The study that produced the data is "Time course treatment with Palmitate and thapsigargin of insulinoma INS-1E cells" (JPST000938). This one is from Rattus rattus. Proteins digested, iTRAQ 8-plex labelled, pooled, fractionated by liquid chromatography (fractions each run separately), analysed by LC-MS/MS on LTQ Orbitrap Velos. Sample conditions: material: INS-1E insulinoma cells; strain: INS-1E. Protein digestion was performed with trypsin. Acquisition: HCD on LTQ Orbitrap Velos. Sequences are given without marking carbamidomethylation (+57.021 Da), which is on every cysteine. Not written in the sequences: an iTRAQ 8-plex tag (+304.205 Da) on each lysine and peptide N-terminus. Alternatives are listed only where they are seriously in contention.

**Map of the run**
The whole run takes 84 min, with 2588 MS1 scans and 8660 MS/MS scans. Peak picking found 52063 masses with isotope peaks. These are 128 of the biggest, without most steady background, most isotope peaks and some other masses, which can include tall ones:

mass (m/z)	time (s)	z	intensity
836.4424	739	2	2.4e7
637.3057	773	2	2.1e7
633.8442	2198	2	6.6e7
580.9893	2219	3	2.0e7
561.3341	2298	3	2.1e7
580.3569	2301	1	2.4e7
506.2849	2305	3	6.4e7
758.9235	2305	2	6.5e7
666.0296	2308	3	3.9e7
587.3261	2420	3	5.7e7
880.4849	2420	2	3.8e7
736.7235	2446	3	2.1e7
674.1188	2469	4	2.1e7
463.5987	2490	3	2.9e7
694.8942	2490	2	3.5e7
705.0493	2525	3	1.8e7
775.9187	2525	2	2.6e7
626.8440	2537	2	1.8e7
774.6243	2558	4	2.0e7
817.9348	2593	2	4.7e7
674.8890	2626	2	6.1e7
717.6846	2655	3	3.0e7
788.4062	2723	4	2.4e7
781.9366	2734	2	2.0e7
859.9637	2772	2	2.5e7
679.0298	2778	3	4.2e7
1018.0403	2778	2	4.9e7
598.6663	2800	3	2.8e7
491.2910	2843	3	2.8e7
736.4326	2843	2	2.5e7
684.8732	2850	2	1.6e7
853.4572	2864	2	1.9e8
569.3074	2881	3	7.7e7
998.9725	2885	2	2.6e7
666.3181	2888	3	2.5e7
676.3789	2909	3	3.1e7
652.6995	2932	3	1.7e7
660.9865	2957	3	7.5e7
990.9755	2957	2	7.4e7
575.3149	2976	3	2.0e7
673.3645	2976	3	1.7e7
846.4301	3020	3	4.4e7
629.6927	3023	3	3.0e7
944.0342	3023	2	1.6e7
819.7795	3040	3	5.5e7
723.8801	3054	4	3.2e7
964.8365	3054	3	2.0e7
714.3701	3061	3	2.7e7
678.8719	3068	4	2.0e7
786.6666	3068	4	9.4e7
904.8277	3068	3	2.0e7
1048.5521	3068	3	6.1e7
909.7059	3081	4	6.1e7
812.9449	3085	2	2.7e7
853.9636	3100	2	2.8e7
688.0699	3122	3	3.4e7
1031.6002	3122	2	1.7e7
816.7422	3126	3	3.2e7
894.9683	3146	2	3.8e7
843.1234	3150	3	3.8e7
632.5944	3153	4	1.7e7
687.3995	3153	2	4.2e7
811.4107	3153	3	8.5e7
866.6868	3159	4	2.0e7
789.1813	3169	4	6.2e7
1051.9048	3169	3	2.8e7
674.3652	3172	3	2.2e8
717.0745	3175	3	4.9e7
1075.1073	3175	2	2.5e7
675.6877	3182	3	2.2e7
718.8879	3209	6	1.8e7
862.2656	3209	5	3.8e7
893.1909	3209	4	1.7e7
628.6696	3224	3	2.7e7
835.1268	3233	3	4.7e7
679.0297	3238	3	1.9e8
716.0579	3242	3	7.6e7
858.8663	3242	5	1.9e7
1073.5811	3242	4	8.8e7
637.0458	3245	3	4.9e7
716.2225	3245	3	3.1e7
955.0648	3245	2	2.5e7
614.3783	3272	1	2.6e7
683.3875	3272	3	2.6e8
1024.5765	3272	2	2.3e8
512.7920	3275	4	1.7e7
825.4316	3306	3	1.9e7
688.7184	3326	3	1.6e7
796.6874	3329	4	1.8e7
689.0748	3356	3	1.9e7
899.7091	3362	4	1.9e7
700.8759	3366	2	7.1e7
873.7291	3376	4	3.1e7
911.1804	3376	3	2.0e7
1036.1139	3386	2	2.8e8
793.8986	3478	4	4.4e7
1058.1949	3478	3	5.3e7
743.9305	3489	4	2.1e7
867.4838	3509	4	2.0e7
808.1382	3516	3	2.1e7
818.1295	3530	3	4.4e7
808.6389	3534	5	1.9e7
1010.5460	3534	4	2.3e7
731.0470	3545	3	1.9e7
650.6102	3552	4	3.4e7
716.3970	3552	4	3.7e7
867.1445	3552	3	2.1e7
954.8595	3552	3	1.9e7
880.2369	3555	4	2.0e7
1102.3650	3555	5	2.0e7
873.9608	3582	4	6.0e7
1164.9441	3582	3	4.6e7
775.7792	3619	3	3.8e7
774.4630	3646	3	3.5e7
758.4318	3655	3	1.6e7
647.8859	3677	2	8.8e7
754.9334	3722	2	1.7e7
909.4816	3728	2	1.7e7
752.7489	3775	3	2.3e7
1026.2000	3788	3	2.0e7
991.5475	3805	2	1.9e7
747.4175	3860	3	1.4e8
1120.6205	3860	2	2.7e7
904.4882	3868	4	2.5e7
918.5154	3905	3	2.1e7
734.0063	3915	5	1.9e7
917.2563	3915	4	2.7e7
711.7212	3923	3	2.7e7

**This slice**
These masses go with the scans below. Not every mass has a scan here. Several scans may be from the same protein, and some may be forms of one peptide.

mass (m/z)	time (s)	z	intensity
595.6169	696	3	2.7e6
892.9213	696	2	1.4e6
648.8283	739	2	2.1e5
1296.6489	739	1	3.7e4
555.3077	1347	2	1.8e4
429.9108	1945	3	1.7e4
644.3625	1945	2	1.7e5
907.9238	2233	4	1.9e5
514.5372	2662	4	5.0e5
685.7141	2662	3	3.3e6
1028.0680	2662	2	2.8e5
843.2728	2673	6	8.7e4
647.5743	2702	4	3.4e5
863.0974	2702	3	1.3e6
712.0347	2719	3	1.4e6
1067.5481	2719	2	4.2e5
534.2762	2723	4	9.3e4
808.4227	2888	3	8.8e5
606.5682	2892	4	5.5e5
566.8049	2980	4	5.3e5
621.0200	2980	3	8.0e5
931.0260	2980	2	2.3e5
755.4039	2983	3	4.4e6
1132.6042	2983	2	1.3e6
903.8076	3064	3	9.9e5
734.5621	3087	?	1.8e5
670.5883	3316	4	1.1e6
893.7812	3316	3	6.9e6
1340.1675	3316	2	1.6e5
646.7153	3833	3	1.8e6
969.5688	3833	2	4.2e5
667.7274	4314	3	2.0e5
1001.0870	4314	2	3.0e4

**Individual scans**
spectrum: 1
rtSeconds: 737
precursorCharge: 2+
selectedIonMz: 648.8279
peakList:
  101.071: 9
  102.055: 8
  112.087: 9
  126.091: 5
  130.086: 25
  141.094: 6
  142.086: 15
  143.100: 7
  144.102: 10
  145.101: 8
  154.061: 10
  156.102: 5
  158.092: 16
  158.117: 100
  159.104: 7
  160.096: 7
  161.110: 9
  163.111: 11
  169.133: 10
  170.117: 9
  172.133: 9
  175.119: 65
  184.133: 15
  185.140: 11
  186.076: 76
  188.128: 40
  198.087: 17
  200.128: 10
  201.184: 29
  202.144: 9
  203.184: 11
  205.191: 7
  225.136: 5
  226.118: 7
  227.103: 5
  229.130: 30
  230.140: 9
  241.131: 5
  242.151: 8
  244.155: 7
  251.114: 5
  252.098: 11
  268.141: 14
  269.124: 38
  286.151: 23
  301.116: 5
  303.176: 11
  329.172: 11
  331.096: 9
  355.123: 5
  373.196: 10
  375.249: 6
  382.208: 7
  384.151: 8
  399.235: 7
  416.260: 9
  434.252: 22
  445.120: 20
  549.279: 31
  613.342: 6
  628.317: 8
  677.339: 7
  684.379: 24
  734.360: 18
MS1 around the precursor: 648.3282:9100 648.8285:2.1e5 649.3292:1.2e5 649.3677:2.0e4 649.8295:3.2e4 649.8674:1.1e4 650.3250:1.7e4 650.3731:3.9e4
Assigned peaks:
101.07 → immonium Q
102.06 → immonium E
112.09 → immonium R-NH3
158.09 → y1-NH3
175.12 → y1
286.15 → y2-NH3
301.12 → internal DAGG
303.18 → y2
399.24 → y3-NH3
416.26 → y3
434.25 → b1
549.28 → b2
613.34 → y6-CH4SO
677.34 → b4
684.38 → y7-CH4SO
734.36 → b5
Interpretation: EDAGGM[+15.9949]IQR
Reliability: high
Source protein: Stalled ribosome sensor GCN1 (Gcn1, F1LRI5, Rattus norvegicus)

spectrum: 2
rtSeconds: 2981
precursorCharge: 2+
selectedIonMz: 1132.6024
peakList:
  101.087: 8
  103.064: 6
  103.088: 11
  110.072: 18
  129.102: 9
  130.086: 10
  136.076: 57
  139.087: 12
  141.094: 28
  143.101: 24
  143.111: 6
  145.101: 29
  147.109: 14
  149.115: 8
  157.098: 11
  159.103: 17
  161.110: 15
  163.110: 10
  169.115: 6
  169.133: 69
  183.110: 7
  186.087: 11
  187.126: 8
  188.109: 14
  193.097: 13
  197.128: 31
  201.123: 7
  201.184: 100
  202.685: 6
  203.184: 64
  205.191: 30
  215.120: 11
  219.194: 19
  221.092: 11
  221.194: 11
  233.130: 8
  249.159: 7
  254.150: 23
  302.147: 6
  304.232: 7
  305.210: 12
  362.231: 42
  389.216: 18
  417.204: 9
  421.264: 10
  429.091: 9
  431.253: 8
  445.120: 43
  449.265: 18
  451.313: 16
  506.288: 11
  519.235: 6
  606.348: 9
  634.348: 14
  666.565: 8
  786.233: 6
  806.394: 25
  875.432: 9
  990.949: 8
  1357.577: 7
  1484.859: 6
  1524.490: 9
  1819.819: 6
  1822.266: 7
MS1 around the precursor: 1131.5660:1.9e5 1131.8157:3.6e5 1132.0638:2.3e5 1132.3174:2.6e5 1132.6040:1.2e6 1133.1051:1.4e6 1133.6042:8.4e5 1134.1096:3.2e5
Assigned peaks:
136.08 → immonium Y
305.21 → cleaved tag
362.23 → b1
421.26 → a2
431.25 → b2-H2O
449.27 → b2
451.31 → y1
506.29 → b3
606.35 → a4
634.35 → b4
806.39 → b6
Interpretation: GSGQGDSLYPVGYLDK
Reliability: fairly high
Source protein: ER membrane protein complex subunit 4 (Emc4, A6HP48, Rattus norvegicus)

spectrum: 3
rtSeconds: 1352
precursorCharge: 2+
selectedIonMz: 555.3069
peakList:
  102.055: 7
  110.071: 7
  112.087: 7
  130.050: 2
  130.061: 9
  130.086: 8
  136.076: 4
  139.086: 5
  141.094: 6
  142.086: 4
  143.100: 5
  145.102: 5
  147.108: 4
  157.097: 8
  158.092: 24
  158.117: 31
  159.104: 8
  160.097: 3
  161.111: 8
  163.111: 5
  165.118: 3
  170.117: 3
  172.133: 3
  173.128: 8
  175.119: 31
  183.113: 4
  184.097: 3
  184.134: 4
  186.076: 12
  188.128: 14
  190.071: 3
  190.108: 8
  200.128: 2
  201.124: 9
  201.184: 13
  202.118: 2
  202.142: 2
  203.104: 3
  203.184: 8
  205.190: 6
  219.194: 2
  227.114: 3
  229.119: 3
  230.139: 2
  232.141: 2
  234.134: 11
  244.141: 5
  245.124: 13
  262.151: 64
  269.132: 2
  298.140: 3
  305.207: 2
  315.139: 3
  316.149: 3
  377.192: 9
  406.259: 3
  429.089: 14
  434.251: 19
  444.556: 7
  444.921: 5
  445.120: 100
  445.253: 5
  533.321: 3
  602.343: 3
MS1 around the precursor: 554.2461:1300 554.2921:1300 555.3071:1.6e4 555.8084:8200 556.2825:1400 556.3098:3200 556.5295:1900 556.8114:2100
Assigned peaks:
102.06 → immonium E
112.09 → immonium R-NH3
158.09 → y1-NH3
175.12 → y1
244.14 → y2-H2O
245.12 → y2-NH3
262.15 → y2
298.14 → internal SLD-H2O
305.21 → cleaved tag
316.15 → internal SLD
406.26 → a1
434.25 → b1
533.32 → b2
602.34 → b3-H2O
Interpretation: EVSLDSR
Reliability: high
Source protein: Regulator of G-protein signaling 19 (Rgs19, O70521, Rattus norvegicus)

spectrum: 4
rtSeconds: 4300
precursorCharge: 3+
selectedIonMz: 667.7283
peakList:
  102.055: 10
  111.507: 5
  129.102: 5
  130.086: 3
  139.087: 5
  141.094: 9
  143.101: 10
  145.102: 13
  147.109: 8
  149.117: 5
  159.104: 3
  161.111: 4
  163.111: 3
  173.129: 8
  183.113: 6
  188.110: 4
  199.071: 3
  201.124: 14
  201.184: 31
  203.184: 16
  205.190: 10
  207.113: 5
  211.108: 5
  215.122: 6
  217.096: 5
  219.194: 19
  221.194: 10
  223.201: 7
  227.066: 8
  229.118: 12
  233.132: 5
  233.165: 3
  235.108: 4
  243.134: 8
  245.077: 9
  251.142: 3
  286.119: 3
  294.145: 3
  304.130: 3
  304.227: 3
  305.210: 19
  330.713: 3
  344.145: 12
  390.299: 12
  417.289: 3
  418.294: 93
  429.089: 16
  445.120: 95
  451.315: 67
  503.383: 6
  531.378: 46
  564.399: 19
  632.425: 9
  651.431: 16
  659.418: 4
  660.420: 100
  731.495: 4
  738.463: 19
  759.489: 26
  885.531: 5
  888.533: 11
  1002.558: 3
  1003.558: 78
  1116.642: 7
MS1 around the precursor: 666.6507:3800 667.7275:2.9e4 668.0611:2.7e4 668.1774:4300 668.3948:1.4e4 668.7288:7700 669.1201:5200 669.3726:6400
Assigned peaks:
102.06 → immonium E
173.13 → internal SL-CO
183.11 → internal SL-H2O
201.12 → internal SL
207.11 → internal FS-CO
211.11 → internal EV-H2O
217.10 → internal FS-H2O
227.07 → internal ED-H2O
229.12 → internal EV
235.11 → internal FS
243.13 → internal LE
245.08 → internal ED
305.21 → cleaved tag
344.15 → internal VED
390.30 → a1
418.29 → b1
451.32 → y1
503.38 → a2
531.38 → b2
564.40 → y2
632.43 → a3
651.43 → y3
660.42 → b3
731.50 → a4
738.46 → y4
759.49 → b4
885.53 → y5
888.53 → b5
1003.56 → b6
1116.64 → b7
Interpretation: ILEVEDLFSSLK
Reliability: high
Source protein: Protein PALS1 (Pals1, B4F7E7, Rattus norvegicus)

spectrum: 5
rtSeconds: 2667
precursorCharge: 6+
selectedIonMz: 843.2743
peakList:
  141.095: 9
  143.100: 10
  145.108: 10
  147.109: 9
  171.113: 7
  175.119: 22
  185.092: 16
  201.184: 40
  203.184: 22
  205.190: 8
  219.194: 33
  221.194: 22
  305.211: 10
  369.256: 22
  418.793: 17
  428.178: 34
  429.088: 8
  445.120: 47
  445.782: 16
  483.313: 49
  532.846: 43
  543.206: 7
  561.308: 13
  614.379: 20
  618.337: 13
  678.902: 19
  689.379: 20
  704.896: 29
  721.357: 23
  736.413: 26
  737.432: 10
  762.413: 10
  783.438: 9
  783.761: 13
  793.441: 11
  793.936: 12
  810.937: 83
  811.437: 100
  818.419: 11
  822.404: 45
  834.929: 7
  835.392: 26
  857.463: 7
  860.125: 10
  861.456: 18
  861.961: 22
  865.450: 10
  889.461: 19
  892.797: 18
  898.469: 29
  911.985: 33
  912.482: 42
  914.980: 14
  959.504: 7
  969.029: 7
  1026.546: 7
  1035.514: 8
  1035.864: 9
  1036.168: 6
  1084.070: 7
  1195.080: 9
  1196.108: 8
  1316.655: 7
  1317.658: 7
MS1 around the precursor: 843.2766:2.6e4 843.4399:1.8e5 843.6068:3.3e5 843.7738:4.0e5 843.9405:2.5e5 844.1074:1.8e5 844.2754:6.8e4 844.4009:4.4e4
Assigned peaks: -
Interpretation: unidentified

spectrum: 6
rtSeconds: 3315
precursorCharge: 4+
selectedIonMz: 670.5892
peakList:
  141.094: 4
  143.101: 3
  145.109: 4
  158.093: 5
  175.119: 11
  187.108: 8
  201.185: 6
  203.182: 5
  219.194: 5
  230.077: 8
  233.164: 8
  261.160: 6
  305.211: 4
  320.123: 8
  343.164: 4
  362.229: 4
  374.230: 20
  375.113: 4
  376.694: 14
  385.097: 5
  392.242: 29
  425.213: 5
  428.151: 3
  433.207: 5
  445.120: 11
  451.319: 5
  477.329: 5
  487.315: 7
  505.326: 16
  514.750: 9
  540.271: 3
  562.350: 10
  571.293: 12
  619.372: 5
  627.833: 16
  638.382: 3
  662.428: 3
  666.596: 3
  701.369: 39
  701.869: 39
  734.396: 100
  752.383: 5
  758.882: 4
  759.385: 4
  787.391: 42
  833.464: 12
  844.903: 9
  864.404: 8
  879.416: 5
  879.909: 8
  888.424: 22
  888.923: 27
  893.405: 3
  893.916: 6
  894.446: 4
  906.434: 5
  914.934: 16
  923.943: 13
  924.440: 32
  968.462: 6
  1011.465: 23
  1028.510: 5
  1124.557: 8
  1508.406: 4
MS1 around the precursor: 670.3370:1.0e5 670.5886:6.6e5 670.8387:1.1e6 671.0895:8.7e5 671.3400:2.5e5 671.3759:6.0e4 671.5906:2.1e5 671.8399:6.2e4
Assigned peaks:
158.09 → y1-NH3
175.12 → y1
230.08 → internal GGD
233.16 → internal FL-CO
261.16 → internal FL
305.21 → cleaved tag
320.12 → internal GDF
343.16 → internal LGGD
375.11 → internal SDGD
376.69 → y6^2+
392.24 → b1
425.21 → y3
433.21 → internal GDFL
477.33 → a2
487.32 → b2-H2O
505.33 → b2
514.75 → y8^2+
562.35 → b3
571.29 → y9^2+
619.37 → b4
627.83 → y10^2+
701.37 → y11^2+
701.87 → y11^2+ isotope
734.40 → b5
752.38 → y6
758.88 → y12^2+
759.39 → y12^2+ isotope
787.39 → y13^2+
833.46 → b6
844.90 → y14^2+
864.40 → y7-NH3
879.42 → y15-H2O^2+
879.91 → y15-NH3^2+
888.42 → y15^2+
888.92 → y15^2+ isotope
914.93 → y16-H2O^2+
923.94 → y16^2+
1011.47 → y8-NH3
1124.56 → y9-NH3
Interpretation: SLGGDVASDGDFLIFEGNRYSR
Reliability: high
Source protein: Transcription elongation factor SPT5 (Supt5h, A0A8I5ZR84, Rattus norvegicus)

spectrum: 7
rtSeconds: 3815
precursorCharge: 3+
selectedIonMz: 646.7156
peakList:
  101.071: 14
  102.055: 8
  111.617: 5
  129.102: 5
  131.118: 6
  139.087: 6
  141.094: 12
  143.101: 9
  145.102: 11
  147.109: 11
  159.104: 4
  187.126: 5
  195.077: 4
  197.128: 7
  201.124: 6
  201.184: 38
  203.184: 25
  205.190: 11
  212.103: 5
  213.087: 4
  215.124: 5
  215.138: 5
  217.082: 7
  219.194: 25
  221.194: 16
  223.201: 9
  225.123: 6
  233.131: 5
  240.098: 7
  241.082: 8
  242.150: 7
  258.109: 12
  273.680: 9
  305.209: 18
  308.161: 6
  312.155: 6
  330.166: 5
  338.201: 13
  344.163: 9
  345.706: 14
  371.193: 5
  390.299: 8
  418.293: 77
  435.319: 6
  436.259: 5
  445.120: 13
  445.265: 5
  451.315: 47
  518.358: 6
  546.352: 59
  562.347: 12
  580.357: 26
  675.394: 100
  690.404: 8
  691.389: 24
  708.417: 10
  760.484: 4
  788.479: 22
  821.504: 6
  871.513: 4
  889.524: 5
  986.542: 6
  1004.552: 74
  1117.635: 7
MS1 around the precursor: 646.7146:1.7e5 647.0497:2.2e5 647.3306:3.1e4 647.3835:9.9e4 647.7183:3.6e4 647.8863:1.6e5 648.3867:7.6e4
Assigned peaks:
101.07 → immonium Q
102.06 → immonium E
197.13 → internal LT-H2O
215.14 → internal LT
217.08 → internal TD
240.10 → internal QE-H2O
242.15 → internal LQ
258.11 → internal QE
305.21 → cleaved tag
312.16 → internal LTD-H2O
330.17 → internal LTD
345.71 → y3-H2O^2+
371.19 → internal QEL
390.30 → a1
418.29 → b1
451.32 → y1
518.36 → a2
546.35 → b2
562.35 → y2-H2O
580.36 → y2
675.39 → b3
690.40 → y3-H2O
691.39 → y3-NH3
708.42 → y3
760.48 → a4
788.48 → b4
821.50 → y4
871.51 → b5-H2O
889.52 → b5
986.54 → b6-H2O
1004.55 → b6
1117.64 → b7
Interpretation: LQELTDLLQEK
Reliability: high
Source protein: E3 ubiquitin protein ligase (Rnf20, D3ZYQ9, Rattus norvegicus)

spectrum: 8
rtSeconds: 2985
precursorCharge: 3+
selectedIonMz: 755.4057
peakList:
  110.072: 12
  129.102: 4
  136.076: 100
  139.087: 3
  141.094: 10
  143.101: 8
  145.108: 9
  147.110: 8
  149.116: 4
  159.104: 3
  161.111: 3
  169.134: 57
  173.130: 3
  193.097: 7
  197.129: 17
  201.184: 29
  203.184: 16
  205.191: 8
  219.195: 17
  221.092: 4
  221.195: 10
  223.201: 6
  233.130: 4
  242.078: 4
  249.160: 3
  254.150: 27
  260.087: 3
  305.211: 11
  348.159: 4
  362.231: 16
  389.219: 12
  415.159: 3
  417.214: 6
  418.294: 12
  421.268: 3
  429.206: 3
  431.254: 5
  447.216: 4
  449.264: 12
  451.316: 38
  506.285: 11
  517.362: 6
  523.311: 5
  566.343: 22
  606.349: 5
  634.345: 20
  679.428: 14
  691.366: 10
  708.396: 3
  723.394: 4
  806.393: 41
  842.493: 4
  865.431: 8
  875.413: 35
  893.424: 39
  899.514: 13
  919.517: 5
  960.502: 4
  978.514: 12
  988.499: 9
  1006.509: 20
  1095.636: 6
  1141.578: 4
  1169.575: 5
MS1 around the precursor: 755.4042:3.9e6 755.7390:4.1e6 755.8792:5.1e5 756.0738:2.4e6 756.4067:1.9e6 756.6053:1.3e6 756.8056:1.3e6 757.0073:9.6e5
Same neutral mass as scan 2, in a different charge state and at about the same time. The peaks in common include scan 2's b1, b2, b3, b4, b6 and y1.
Assigned peaks:
136.08 → immonium Y
169.13 → internal PV-CO
193.10 → internal GY-CO
197.13 → internal PV
221.09 → internal GY
242.08 → internal GDS-H2O
254.15 → internal PVG
260.09 → internal GDS
305.21 → cleaved tag
362.23 → b1
417.21 → internal YPVG
421.27 → a2
431.25 → b2-H2O
449.26 → b2
451.32 → y1
506.29 → b3
566.34 → y2
606.35 → a4
634.35 → b4
679.43 → y3
691.37 → b5
806.39 → b6
842.49 → y4
865.43 → a7
875.41 → b7-H2O
893.42 → b7
899.51 → y5
978.51 → a8
988.50 → b8-H2O
1006.51 → b8
1095.64 → y7
1141.58 → a9
1169.58 → b9
Interpretation: GSGQGDSLYPVGYLDK
Reliability: high
Source protein: ER membrane protein complex subunit 4 (Emc4, A6HP48, Rattus norvegicus)

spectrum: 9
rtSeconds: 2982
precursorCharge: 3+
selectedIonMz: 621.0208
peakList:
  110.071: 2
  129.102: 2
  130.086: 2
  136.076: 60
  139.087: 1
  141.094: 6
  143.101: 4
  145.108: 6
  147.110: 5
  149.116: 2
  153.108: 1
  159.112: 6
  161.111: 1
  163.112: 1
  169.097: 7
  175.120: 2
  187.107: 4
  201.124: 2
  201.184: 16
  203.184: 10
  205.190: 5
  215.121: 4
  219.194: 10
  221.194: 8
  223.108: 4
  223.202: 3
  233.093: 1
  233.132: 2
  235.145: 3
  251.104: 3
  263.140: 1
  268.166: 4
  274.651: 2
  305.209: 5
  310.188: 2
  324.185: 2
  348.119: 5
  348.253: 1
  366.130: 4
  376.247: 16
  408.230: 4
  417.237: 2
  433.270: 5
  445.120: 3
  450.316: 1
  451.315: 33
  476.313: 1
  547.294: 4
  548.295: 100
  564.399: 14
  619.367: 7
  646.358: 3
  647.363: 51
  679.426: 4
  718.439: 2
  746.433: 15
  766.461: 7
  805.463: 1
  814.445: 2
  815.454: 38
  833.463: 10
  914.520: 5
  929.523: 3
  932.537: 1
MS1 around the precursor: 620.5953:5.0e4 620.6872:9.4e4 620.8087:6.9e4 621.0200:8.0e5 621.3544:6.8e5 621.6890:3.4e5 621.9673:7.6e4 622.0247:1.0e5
Assigned peaks:
136.08 → immonium Y
159.11 → internal VS-CO
169.10 → internal VS-H2O
187.11 → internal VS
223.11 → internal YS-CO
233.09 → internal YS-H2O
235.15 → internal VY-CO
251.10 → internal YS
263.14 → internal VY
305.21 → cleaved tag
348.12 → internal YSD-H2O
348.25 → a1
366.13 → internal YSD
376.25 → b1
433.27 → b2
451.32 → y1
548.30 → b3
564.40 → y2
619.37 → a4
647.36 → b4
679.43 → y3
718.44 → a5
746.43 → b5
766.46 → y4
805.46 → a6
815.45 → b6-H2O
833.46 → b6
914.52 → b7-H2O
929.52 → y5
932.54 → b7
Interpretation: AGDVVSVYSDIK
Reliability: high
Source protein: NOL1/NOP2/Sun domain family, member 6 (Predicted) (Nsun6, F7ENF9, Rattus norvegicus)

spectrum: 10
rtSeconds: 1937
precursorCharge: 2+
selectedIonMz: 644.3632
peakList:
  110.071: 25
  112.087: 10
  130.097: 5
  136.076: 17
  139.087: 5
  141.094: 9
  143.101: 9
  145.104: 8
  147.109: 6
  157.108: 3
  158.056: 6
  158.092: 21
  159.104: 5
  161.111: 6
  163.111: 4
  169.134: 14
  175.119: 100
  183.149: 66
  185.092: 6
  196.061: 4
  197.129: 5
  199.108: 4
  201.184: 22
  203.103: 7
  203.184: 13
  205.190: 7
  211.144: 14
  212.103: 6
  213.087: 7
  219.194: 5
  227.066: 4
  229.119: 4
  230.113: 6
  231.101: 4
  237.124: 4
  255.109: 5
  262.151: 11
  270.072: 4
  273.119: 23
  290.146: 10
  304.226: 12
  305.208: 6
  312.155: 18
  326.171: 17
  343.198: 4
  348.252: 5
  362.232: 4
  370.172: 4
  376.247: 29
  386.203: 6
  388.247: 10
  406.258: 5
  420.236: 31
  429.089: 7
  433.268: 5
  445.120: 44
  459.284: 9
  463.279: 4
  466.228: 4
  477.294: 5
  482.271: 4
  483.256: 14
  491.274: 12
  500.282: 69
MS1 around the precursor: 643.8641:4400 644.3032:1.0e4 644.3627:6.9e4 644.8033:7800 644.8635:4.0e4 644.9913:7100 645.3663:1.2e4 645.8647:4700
Assigned peaks:
112.09 → immonium R-NH3
157.11 → y1-H2O
158.09 → y1-NH3
175.12 → y1
273.12 → y2-NH3
290.15 → y2
305.21 → cleaved tag
312.16 → internal PVD
326.17 → internal DPI
348.25 → a1
376.25 → b1
386.20 → y3-NH3
459.28 → b2-H2O
477.29 → b2
482.27 → y4-H2O
483.26 → y4-NH3
500.28 → y4
Interpretation: ATPVDPIDR
Reliability: fairly high
Source protein: Protein broad-minded (Tbc1d32, D4A050, Rattus norvegicus)

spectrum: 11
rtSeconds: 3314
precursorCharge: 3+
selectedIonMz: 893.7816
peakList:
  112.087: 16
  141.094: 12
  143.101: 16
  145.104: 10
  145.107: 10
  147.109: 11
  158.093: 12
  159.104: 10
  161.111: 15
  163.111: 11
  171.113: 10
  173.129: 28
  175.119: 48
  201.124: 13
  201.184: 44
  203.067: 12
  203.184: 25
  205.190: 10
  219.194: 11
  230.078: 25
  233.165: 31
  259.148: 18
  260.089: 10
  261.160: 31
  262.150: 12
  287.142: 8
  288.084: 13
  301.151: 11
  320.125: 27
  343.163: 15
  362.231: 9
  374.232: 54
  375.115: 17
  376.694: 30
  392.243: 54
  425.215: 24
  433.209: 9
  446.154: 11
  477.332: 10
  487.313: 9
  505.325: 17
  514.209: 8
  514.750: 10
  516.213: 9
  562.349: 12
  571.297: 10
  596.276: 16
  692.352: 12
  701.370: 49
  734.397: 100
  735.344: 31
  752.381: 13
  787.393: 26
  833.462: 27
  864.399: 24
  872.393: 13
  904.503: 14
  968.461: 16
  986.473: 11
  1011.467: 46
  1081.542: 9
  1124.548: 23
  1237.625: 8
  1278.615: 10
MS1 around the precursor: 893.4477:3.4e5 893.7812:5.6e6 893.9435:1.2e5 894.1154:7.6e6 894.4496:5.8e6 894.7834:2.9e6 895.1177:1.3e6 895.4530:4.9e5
Same neutral mass as scan 6, in a different charge state and at about the same time. Recurring here: scan 6's y1, y3, y6, y6^2+, y8^2+, y9^2+, y11^2+ and y13^2+.
Assigned peaks:
112.09 → immonium R-NH3
158.09 → y1-NH3
171.11 → internal LG
175.12 → y1
203.07 → internal SD
230.08 → internal GGD
233.17 → internal FL-CO
260.09 → internal SDG
261.16 → internal FL
262.15 → y2
288.08 → internal DGD
320.13 → internal GDF
343.16 → internal LGGD
375.12 → internal SDGD
376.69 → y6^2+
392.24 → b1
425.22 → y3
433.21 → internal GDFL
477.33 → a2
487.31 → b2-H2O
505.33 → b2
514.75 → y8^2+
562.35 → b3
571.30 → y9^2+
692.35 → y11-H2O^2+
701.37 → y11^2+
734.40 → b5
735.34 → y6-NH3
752.38 → y6
787.39 → y13^2+
833.46 → b6
864.40 → y7-NH3
904.50 → b7
1011.47 → y8-NH3
1124.55 → y9-NH3
1237.63 → y10-NH3
1278.62 → b11
Interpretation: SLGGDVASDGDFLIFEGNRYSR
Reliability: high
Source protein: Transcription elongation factor SPT5 (Supt5h, A0A8I5ZR84, Rattus norvegicus)

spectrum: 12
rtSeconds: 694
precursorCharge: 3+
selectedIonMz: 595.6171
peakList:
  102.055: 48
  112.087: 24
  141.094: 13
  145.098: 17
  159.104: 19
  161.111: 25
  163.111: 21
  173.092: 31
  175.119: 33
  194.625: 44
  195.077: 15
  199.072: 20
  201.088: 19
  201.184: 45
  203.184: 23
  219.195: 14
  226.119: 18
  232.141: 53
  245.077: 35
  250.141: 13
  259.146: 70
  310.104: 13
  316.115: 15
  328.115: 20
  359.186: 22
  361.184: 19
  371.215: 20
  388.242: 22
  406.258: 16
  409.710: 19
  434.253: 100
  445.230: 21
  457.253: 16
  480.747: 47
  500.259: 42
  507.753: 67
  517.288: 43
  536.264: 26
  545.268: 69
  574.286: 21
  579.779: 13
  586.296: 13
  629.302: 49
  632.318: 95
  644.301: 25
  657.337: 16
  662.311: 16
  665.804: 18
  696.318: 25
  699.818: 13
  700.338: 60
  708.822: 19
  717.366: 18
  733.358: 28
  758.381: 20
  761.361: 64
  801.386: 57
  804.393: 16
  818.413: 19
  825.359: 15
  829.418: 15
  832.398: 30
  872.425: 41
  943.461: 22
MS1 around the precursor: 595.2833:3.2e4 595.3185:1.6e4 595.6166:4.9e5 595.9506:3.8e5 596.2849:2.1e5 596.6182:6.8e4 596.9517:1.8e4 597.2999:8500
Assigned peaks:
102.06 → immonium E
112.09 → immonium R-NH3
145.10 → internal AT-CO
173.09 → internal AT
175.12 → y1
194.63 → y3^2+
201.09 → internal EA
232.14 → y2
245.08 → internal DE
250.14 → y4-H2O^2+
259.15 → y4^2+
316.12 → internal DEA
359.19 → y6^2+
371.22 → y3-NH3
388.24 → y3
406.26 → a1
409.71 → y7^2+
434.25 → b1
445.23 → y8^2+
480.75 → y9^2+
500.26 → y4-NH3
517.29 → y4
536.26 → y10-H2O^2+
545.27 → y10^2+
574.29 → precursor-CH4SO^3+
629.30 → y5-NH3
632.32 → b3-CH4SO
696.32 → b3
700.34 → y6-NH3
717.37 → y6
761.36 → b4-CH4SO
801.39 → y7-NH3
818.41 → y7
825.36 → b4
832.40 → b5-CH4SO
872.43 → y8-NH3
943.46 → y9-NH3
Interpretation: EM[+15.9949]DEAATAEERGR
Reliability: high
Source protein: Eukaryotic translation initiation factor 4 gamma 1 (Eif4g1, D3ZU13, Rattus norvegicus)

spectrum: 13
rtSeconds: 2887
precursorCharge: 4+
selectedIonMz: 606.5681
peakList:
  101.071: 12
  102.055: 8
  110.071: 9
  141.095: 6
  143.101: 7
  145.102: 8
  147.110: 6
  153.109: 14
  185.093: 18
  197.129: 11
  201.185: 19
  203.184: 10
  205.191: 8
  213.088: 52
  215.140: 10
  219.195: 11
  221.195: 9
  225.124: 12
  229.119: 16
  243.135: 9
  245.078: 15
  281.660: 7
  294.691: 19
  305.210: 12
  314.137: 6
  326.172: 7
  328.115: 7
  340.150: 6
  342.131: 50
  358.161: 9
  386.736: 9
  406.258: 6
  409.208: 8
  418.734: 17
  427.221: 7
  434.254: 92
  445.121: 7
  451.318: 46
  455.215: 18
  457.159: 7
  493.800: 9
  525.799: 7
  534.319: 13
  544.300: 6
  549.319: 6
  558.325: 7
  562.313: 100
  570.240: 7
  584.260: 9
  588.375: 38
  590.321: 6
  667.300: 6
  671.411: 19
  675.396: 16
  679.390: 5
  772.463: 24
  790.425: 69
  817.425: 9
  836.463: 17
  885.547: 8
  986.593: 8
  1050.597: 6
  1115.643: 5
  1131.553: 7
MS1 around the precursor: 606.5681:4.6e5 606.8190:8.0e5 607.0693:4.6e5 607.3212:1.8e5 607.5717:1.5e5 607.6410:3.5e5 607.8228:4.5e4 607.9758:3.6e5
Assigned peaks:
101.07 → immonium Q
102.06 → immonium E
110.07 → immonium H
185.09 → internal DP-CO
197.13 → internal TI-H2O
213.09 → internal DP
215.14 → internal TI
225.12 → internal EL-H2O
229.12 → internal LD
243.14 → internal EL
245.08 → internal DE
294.69 → y2^2+
305.21 → cleaved tag
326.17 → internal LDP
328.12 → internal DPD
340.15 → internal DEL-H2O
342.13 → internal PDE
358.16 → internal DEL
386.74 → y4-CH4SO^2+
406.26 → a1
418.73 → y4^2+
434.25 → b1
451.32 → y1
455.22 → internal PDEL
457.16 → internal DPDE
493.80 → y6-CH4SO^2+
525.80 → y6^2+
534.32 → a2
544.30 → b2-H2O
558.33 → y7-CH4SO^2+
562.31 → b2
584.26 → internal PDELE
588.38 → y2
590.32 → y7^2+
671.41 → y3-CH4SO
675.40 → b3
772.46 → y4-CH4SO
790.43 → b4
817.43 → y11^2+
836.46 → y4
885.55 → y5-CH4SO
986.59 → y6-CH4SO
1050.60 → y6
1115.64 → y7-CH4SO
1131.55 → b7
Interpretation: EQLDPDELETITM[+15.9949]HK
Reliability: high
Source protein: UDP-glucose:glycoprotein glucosyltransferase 1 (Uggt1, Q9JLA3, Rattus norvegicus)

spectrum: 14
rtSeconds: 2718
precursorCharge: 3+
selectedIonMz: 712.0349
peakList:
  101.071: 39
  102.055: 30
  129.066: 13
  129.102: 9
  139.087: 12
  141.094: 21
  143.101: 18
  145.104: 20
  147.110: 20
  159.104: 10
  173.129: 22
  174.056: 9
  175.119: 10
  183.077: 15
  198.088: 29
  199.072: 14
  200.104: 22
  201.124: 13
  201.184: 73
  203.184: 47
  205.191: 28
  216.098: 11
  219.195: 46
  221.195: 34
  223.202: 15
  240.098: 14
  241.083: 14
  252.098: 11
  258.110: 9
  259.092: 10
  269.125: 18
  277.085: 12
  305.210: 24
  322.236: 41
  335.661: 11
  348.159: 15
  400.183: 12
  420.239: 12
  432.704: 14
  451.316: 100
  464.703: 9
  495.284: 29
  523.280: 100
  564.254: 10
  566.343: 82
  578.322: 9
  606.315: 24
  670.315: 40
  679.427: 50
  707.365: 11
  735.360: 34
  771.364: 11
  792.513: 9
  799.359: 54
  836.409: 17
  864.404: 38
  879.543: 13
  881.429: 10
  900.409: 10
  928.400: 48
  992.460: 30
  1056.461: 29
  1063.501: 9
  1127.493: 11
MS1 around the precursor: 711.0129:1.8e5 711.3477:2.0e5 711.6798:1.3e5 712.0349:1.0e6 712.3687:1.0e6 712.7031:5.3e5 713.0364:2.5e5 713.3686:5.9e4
Assigned peaks:
101.07 → immonium Q
102.06 → immonium E
305.21 → cleaved tag
451.32 → y1
495.28 → a1
523.28 → b1
566.34 → y2
606.32 → b2-CH4SO
670.32 → b2
679.43 → y3
735.36 → b3-CH4SO
771.36 → a3
792.51 → y4
799.36 → b3
864.40 → b4-CH4SO
879.54 → y5
900.41 → a4
928.40 → b4
992.46 → b5-CH4SO
1056.46 → b5
1063.50 → b6-CH4SO
1127.49 → b6
Interpretation: W[+31.9898]M[+15.9949]EEQAQSLIDK
Reliability: fairly high
Source protein: U1 small nuclear ribonucleoprotein C (Snrpc, D3ZCL3, Rattus norvegicus)

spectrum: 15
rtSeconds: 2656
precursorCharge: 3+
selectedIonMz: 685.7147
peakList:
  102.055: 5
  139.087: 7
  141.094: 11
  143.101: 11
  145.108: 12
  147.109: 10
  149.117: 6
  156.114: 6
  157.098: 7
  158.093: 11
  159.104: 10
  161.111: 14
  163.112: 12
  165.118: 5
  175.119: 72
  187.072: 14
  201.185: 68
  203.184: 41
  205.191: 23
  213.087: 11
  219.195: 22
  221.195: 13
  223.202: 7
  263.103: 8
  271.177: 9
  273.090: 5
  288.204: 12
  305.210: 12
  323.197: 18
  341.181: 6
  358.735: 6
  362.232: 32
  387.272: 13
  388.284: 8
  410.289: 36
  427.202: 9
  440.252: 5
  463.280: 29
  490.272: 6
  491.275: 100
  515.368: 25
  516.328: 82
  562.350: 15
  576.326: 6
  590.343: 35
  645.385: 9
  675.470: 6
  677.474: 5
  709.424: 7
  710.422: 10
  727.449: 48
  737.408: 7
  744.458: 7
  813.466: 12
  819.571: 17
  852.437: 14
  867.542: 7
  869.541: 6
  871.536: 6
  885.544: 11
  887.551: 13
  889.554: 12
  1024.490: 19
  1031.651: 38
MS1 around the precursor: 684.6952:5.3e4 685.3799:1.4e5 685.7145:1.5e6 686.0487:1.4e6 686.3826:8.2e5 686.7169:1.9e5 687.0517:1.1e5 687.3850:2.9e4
Assigned peaks:
102.06 → immonium E
158.09 → y1-NH3
175.12 → y1
213.09 → internal DP
263.10 → internal FD
271.18 → y2-NH3
288.20 → y2
305.21 → cleaved tag
362.23 → b1
387.27 → y3
410.29 → y4^2+
463.28 → a2
491.28 → b2
516.33 → y6^2+
562.35 → a3
590.34 → b3
645.39 → internal PDK
709.42 → a4
737.41 → b4
744.46 → internal PDKV
819.57 → y4
852.44 → b5
1024.49 → b7
1031.65 → y6
Interpretation: GEVFDGDPDKVLR
Reliability: high
Source protein: Mitochondrial import inner membrane translocase subunit TIM44 (Timm44, O35094, Rattus norvegicus)

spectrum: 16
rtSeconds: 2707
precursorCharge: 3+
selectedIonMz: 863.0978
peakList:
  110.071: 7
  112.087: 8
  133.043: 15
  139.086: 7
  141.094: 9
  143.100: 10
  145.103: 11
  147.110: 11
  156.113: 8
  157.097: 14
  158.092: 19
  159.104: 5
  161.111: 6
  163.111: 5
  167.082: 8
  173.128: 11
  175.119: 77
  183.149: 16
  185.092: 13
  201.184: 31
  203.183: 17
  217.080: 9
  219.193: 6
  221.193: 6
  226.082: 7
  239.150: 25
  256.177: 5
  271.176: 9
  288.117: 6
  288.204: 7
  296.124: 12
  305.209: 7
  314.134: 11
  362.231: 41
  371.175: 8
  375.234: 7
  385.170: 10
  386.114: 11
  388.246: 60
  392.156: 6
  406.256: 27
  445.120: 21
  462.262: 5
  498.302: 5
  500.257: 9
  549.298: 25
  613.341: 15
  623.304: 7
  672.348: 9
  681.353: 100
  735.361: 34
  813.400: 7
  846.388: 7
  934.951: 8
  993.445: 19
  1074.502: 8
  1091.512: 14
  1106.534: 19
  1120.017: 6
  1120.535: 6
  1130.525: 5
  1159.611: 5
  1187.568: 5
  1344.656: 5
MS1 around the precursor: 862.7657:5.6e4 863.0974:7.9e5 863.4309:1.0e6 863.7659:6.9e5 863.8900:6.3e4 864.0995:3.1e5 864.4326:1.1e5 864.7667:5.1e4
Assigned peaks:
112.09 → immonium R-NH3
157.10 → internal PS-CO
158.09 → y1-NH3
167.08 → internal PS-H2O
175.12 → y1
185.09 → internal PS
217.08 → internal SE
256.18 → internal VR
271.18 → y2-NH3
288.12 → internal SEA
288.20 → y2
296.12 → internal PSE-H2O
305.21 → cleaved tag
314.13 → internal PSE
375.23 → y3
385.17 → internal PSEA
406.26 → b1
462.26 → y4
498.30 → internal VRLE
549.30 → y5
623.30 → y11-NH3^2+
672.35 → y12-H2O^2+
681.35 → y12^2+
735.36 → y7
846.39 → y8-H2O
934.95 → y17^2+
993.45 → y9
1091.51 → y20^2+
1106.53 → y10
Interpretation: TPSEASFSDVRLEEGESSSLR
Reliability: high
Source protein: Conserved oligomeric Golgi complex subunit 3 (Cog3, A0ABK0LEZ8, Rattus norvegicus)

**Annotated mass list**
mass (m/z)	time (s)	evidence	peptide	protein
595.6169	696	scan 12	EM[+15.9949]DEAATAEERGR	Eif4g1
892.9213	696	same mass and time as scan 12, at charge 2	EM[+15.9949]DEAATAEERGR	Eif4g1
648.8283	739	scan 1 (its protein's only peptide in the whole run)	EDAGGM[+15.9949]IQR	Gcn1 (rests on one peptide)
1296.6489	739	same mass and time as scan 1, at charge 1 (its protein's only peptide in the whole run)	EDAGGM[+15.9949]IQR	Gcn1 (rests on one peptide)
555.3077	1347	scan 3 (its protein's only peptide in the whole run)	EVSLDSR	Rgs19 (rests on one peptide)
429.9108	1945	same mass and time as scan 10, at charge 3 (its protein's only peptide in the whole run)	ATPVDPIDR	Tbc1d32 (rests on one peptide)
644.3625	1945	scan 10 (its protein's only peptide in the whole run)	ATPVDPIDR	Tbc1d32 (rests on one peptide)
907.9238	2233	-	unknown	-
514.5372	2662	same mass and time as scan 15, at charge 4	GEVFDGDPDKVLR	Timm44
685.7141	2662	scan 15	GEVFDGDPDKVLR	Timm44
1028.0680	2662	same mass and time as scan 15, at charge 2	GEVFDGDPDKVLR	Timm44
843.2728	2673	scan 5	unknown	-
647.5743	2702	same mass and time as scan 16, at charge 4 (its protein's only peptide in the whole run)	TPSEASFSDVRLEEGESSSLR	Cog3 (rests on one peptide)
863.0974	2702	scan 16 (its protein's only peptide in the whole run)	TPSEASFSDVRLEEGESSSLR	Cog3 (rests on one peptide)
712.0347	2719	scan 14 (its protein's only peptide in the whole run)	W[+31.9898]M[+15.9949]EEQAQSLIDK	Snrpc (rests on one peptide)
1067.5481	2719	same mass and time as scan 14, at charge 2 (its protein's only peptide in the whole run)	W[+31.9898]M[+15.9949]EEQAQSLIDK	Snrpc (rests on one peptide)
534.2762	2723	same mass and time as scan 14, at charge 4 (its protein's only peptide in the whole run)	W[+31.9898]M[+15.9949]EEQAQSLIDK	Snrpc (rests on one peptide)
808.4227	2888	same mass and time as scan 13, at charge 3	EQLDPDELETITM[+15.9949]HK	Uggt1
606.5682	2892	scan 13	EQLDPDELETITM[+15.9949]HK	Uggt1
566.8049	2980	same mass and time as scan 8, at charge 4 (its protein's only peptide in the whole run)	GSGQGDSLYPVGYLDK	Emc4 (rests on one peptide)
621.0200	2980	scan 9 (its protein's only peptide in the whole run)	AGDVVSVYSDIK	Nsun6 (rests on one peptide)
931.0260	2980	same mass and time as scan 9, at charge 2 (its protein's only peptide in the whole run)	AGDVVSVYSDIK	Nsun6 (rests on one peptide)
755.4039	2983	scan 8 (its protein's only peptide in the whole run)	GSGQGDSLYPVGYLDK	Emc4 (rests on one peptide)
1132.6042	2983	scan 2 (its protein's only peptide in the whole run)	GSGQGDSLYPVGYLDK	Emc4 (rests on one peptide)
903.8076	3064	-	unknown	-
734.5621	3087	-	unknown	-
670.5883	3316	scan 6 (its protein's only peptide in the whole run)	SLGGDVASDGDFLIFEGNRYSR	Supt5h (rests on one peptide)
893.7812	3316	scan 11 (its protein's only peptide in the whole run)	SLGGDVASDGDFLIFEGNRYSR	Supt5h (rests on one peptide)
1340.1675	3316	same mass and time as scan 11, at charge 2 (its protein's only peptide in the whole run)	SLGGDVASDGDFLIFEGNRYSR	Supt5h (rests on one peptide)
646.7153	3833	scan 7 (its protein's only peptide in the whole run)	LQELTDLLQEK	Rnf20 (rests on one peptide)
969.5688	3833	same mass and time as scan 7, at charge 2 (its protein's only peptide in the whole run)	LQELTDLLQEK	Rnf20 (rests on one peptide)
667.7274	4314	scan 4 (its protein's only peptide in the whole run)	ILEVEDLFSSLK	Pals1 (rests on one peptide)
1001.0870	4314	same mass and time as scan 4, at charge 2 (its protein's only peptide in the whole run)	ILEVEDLFSSLK	Pals1 (rests on one peptide)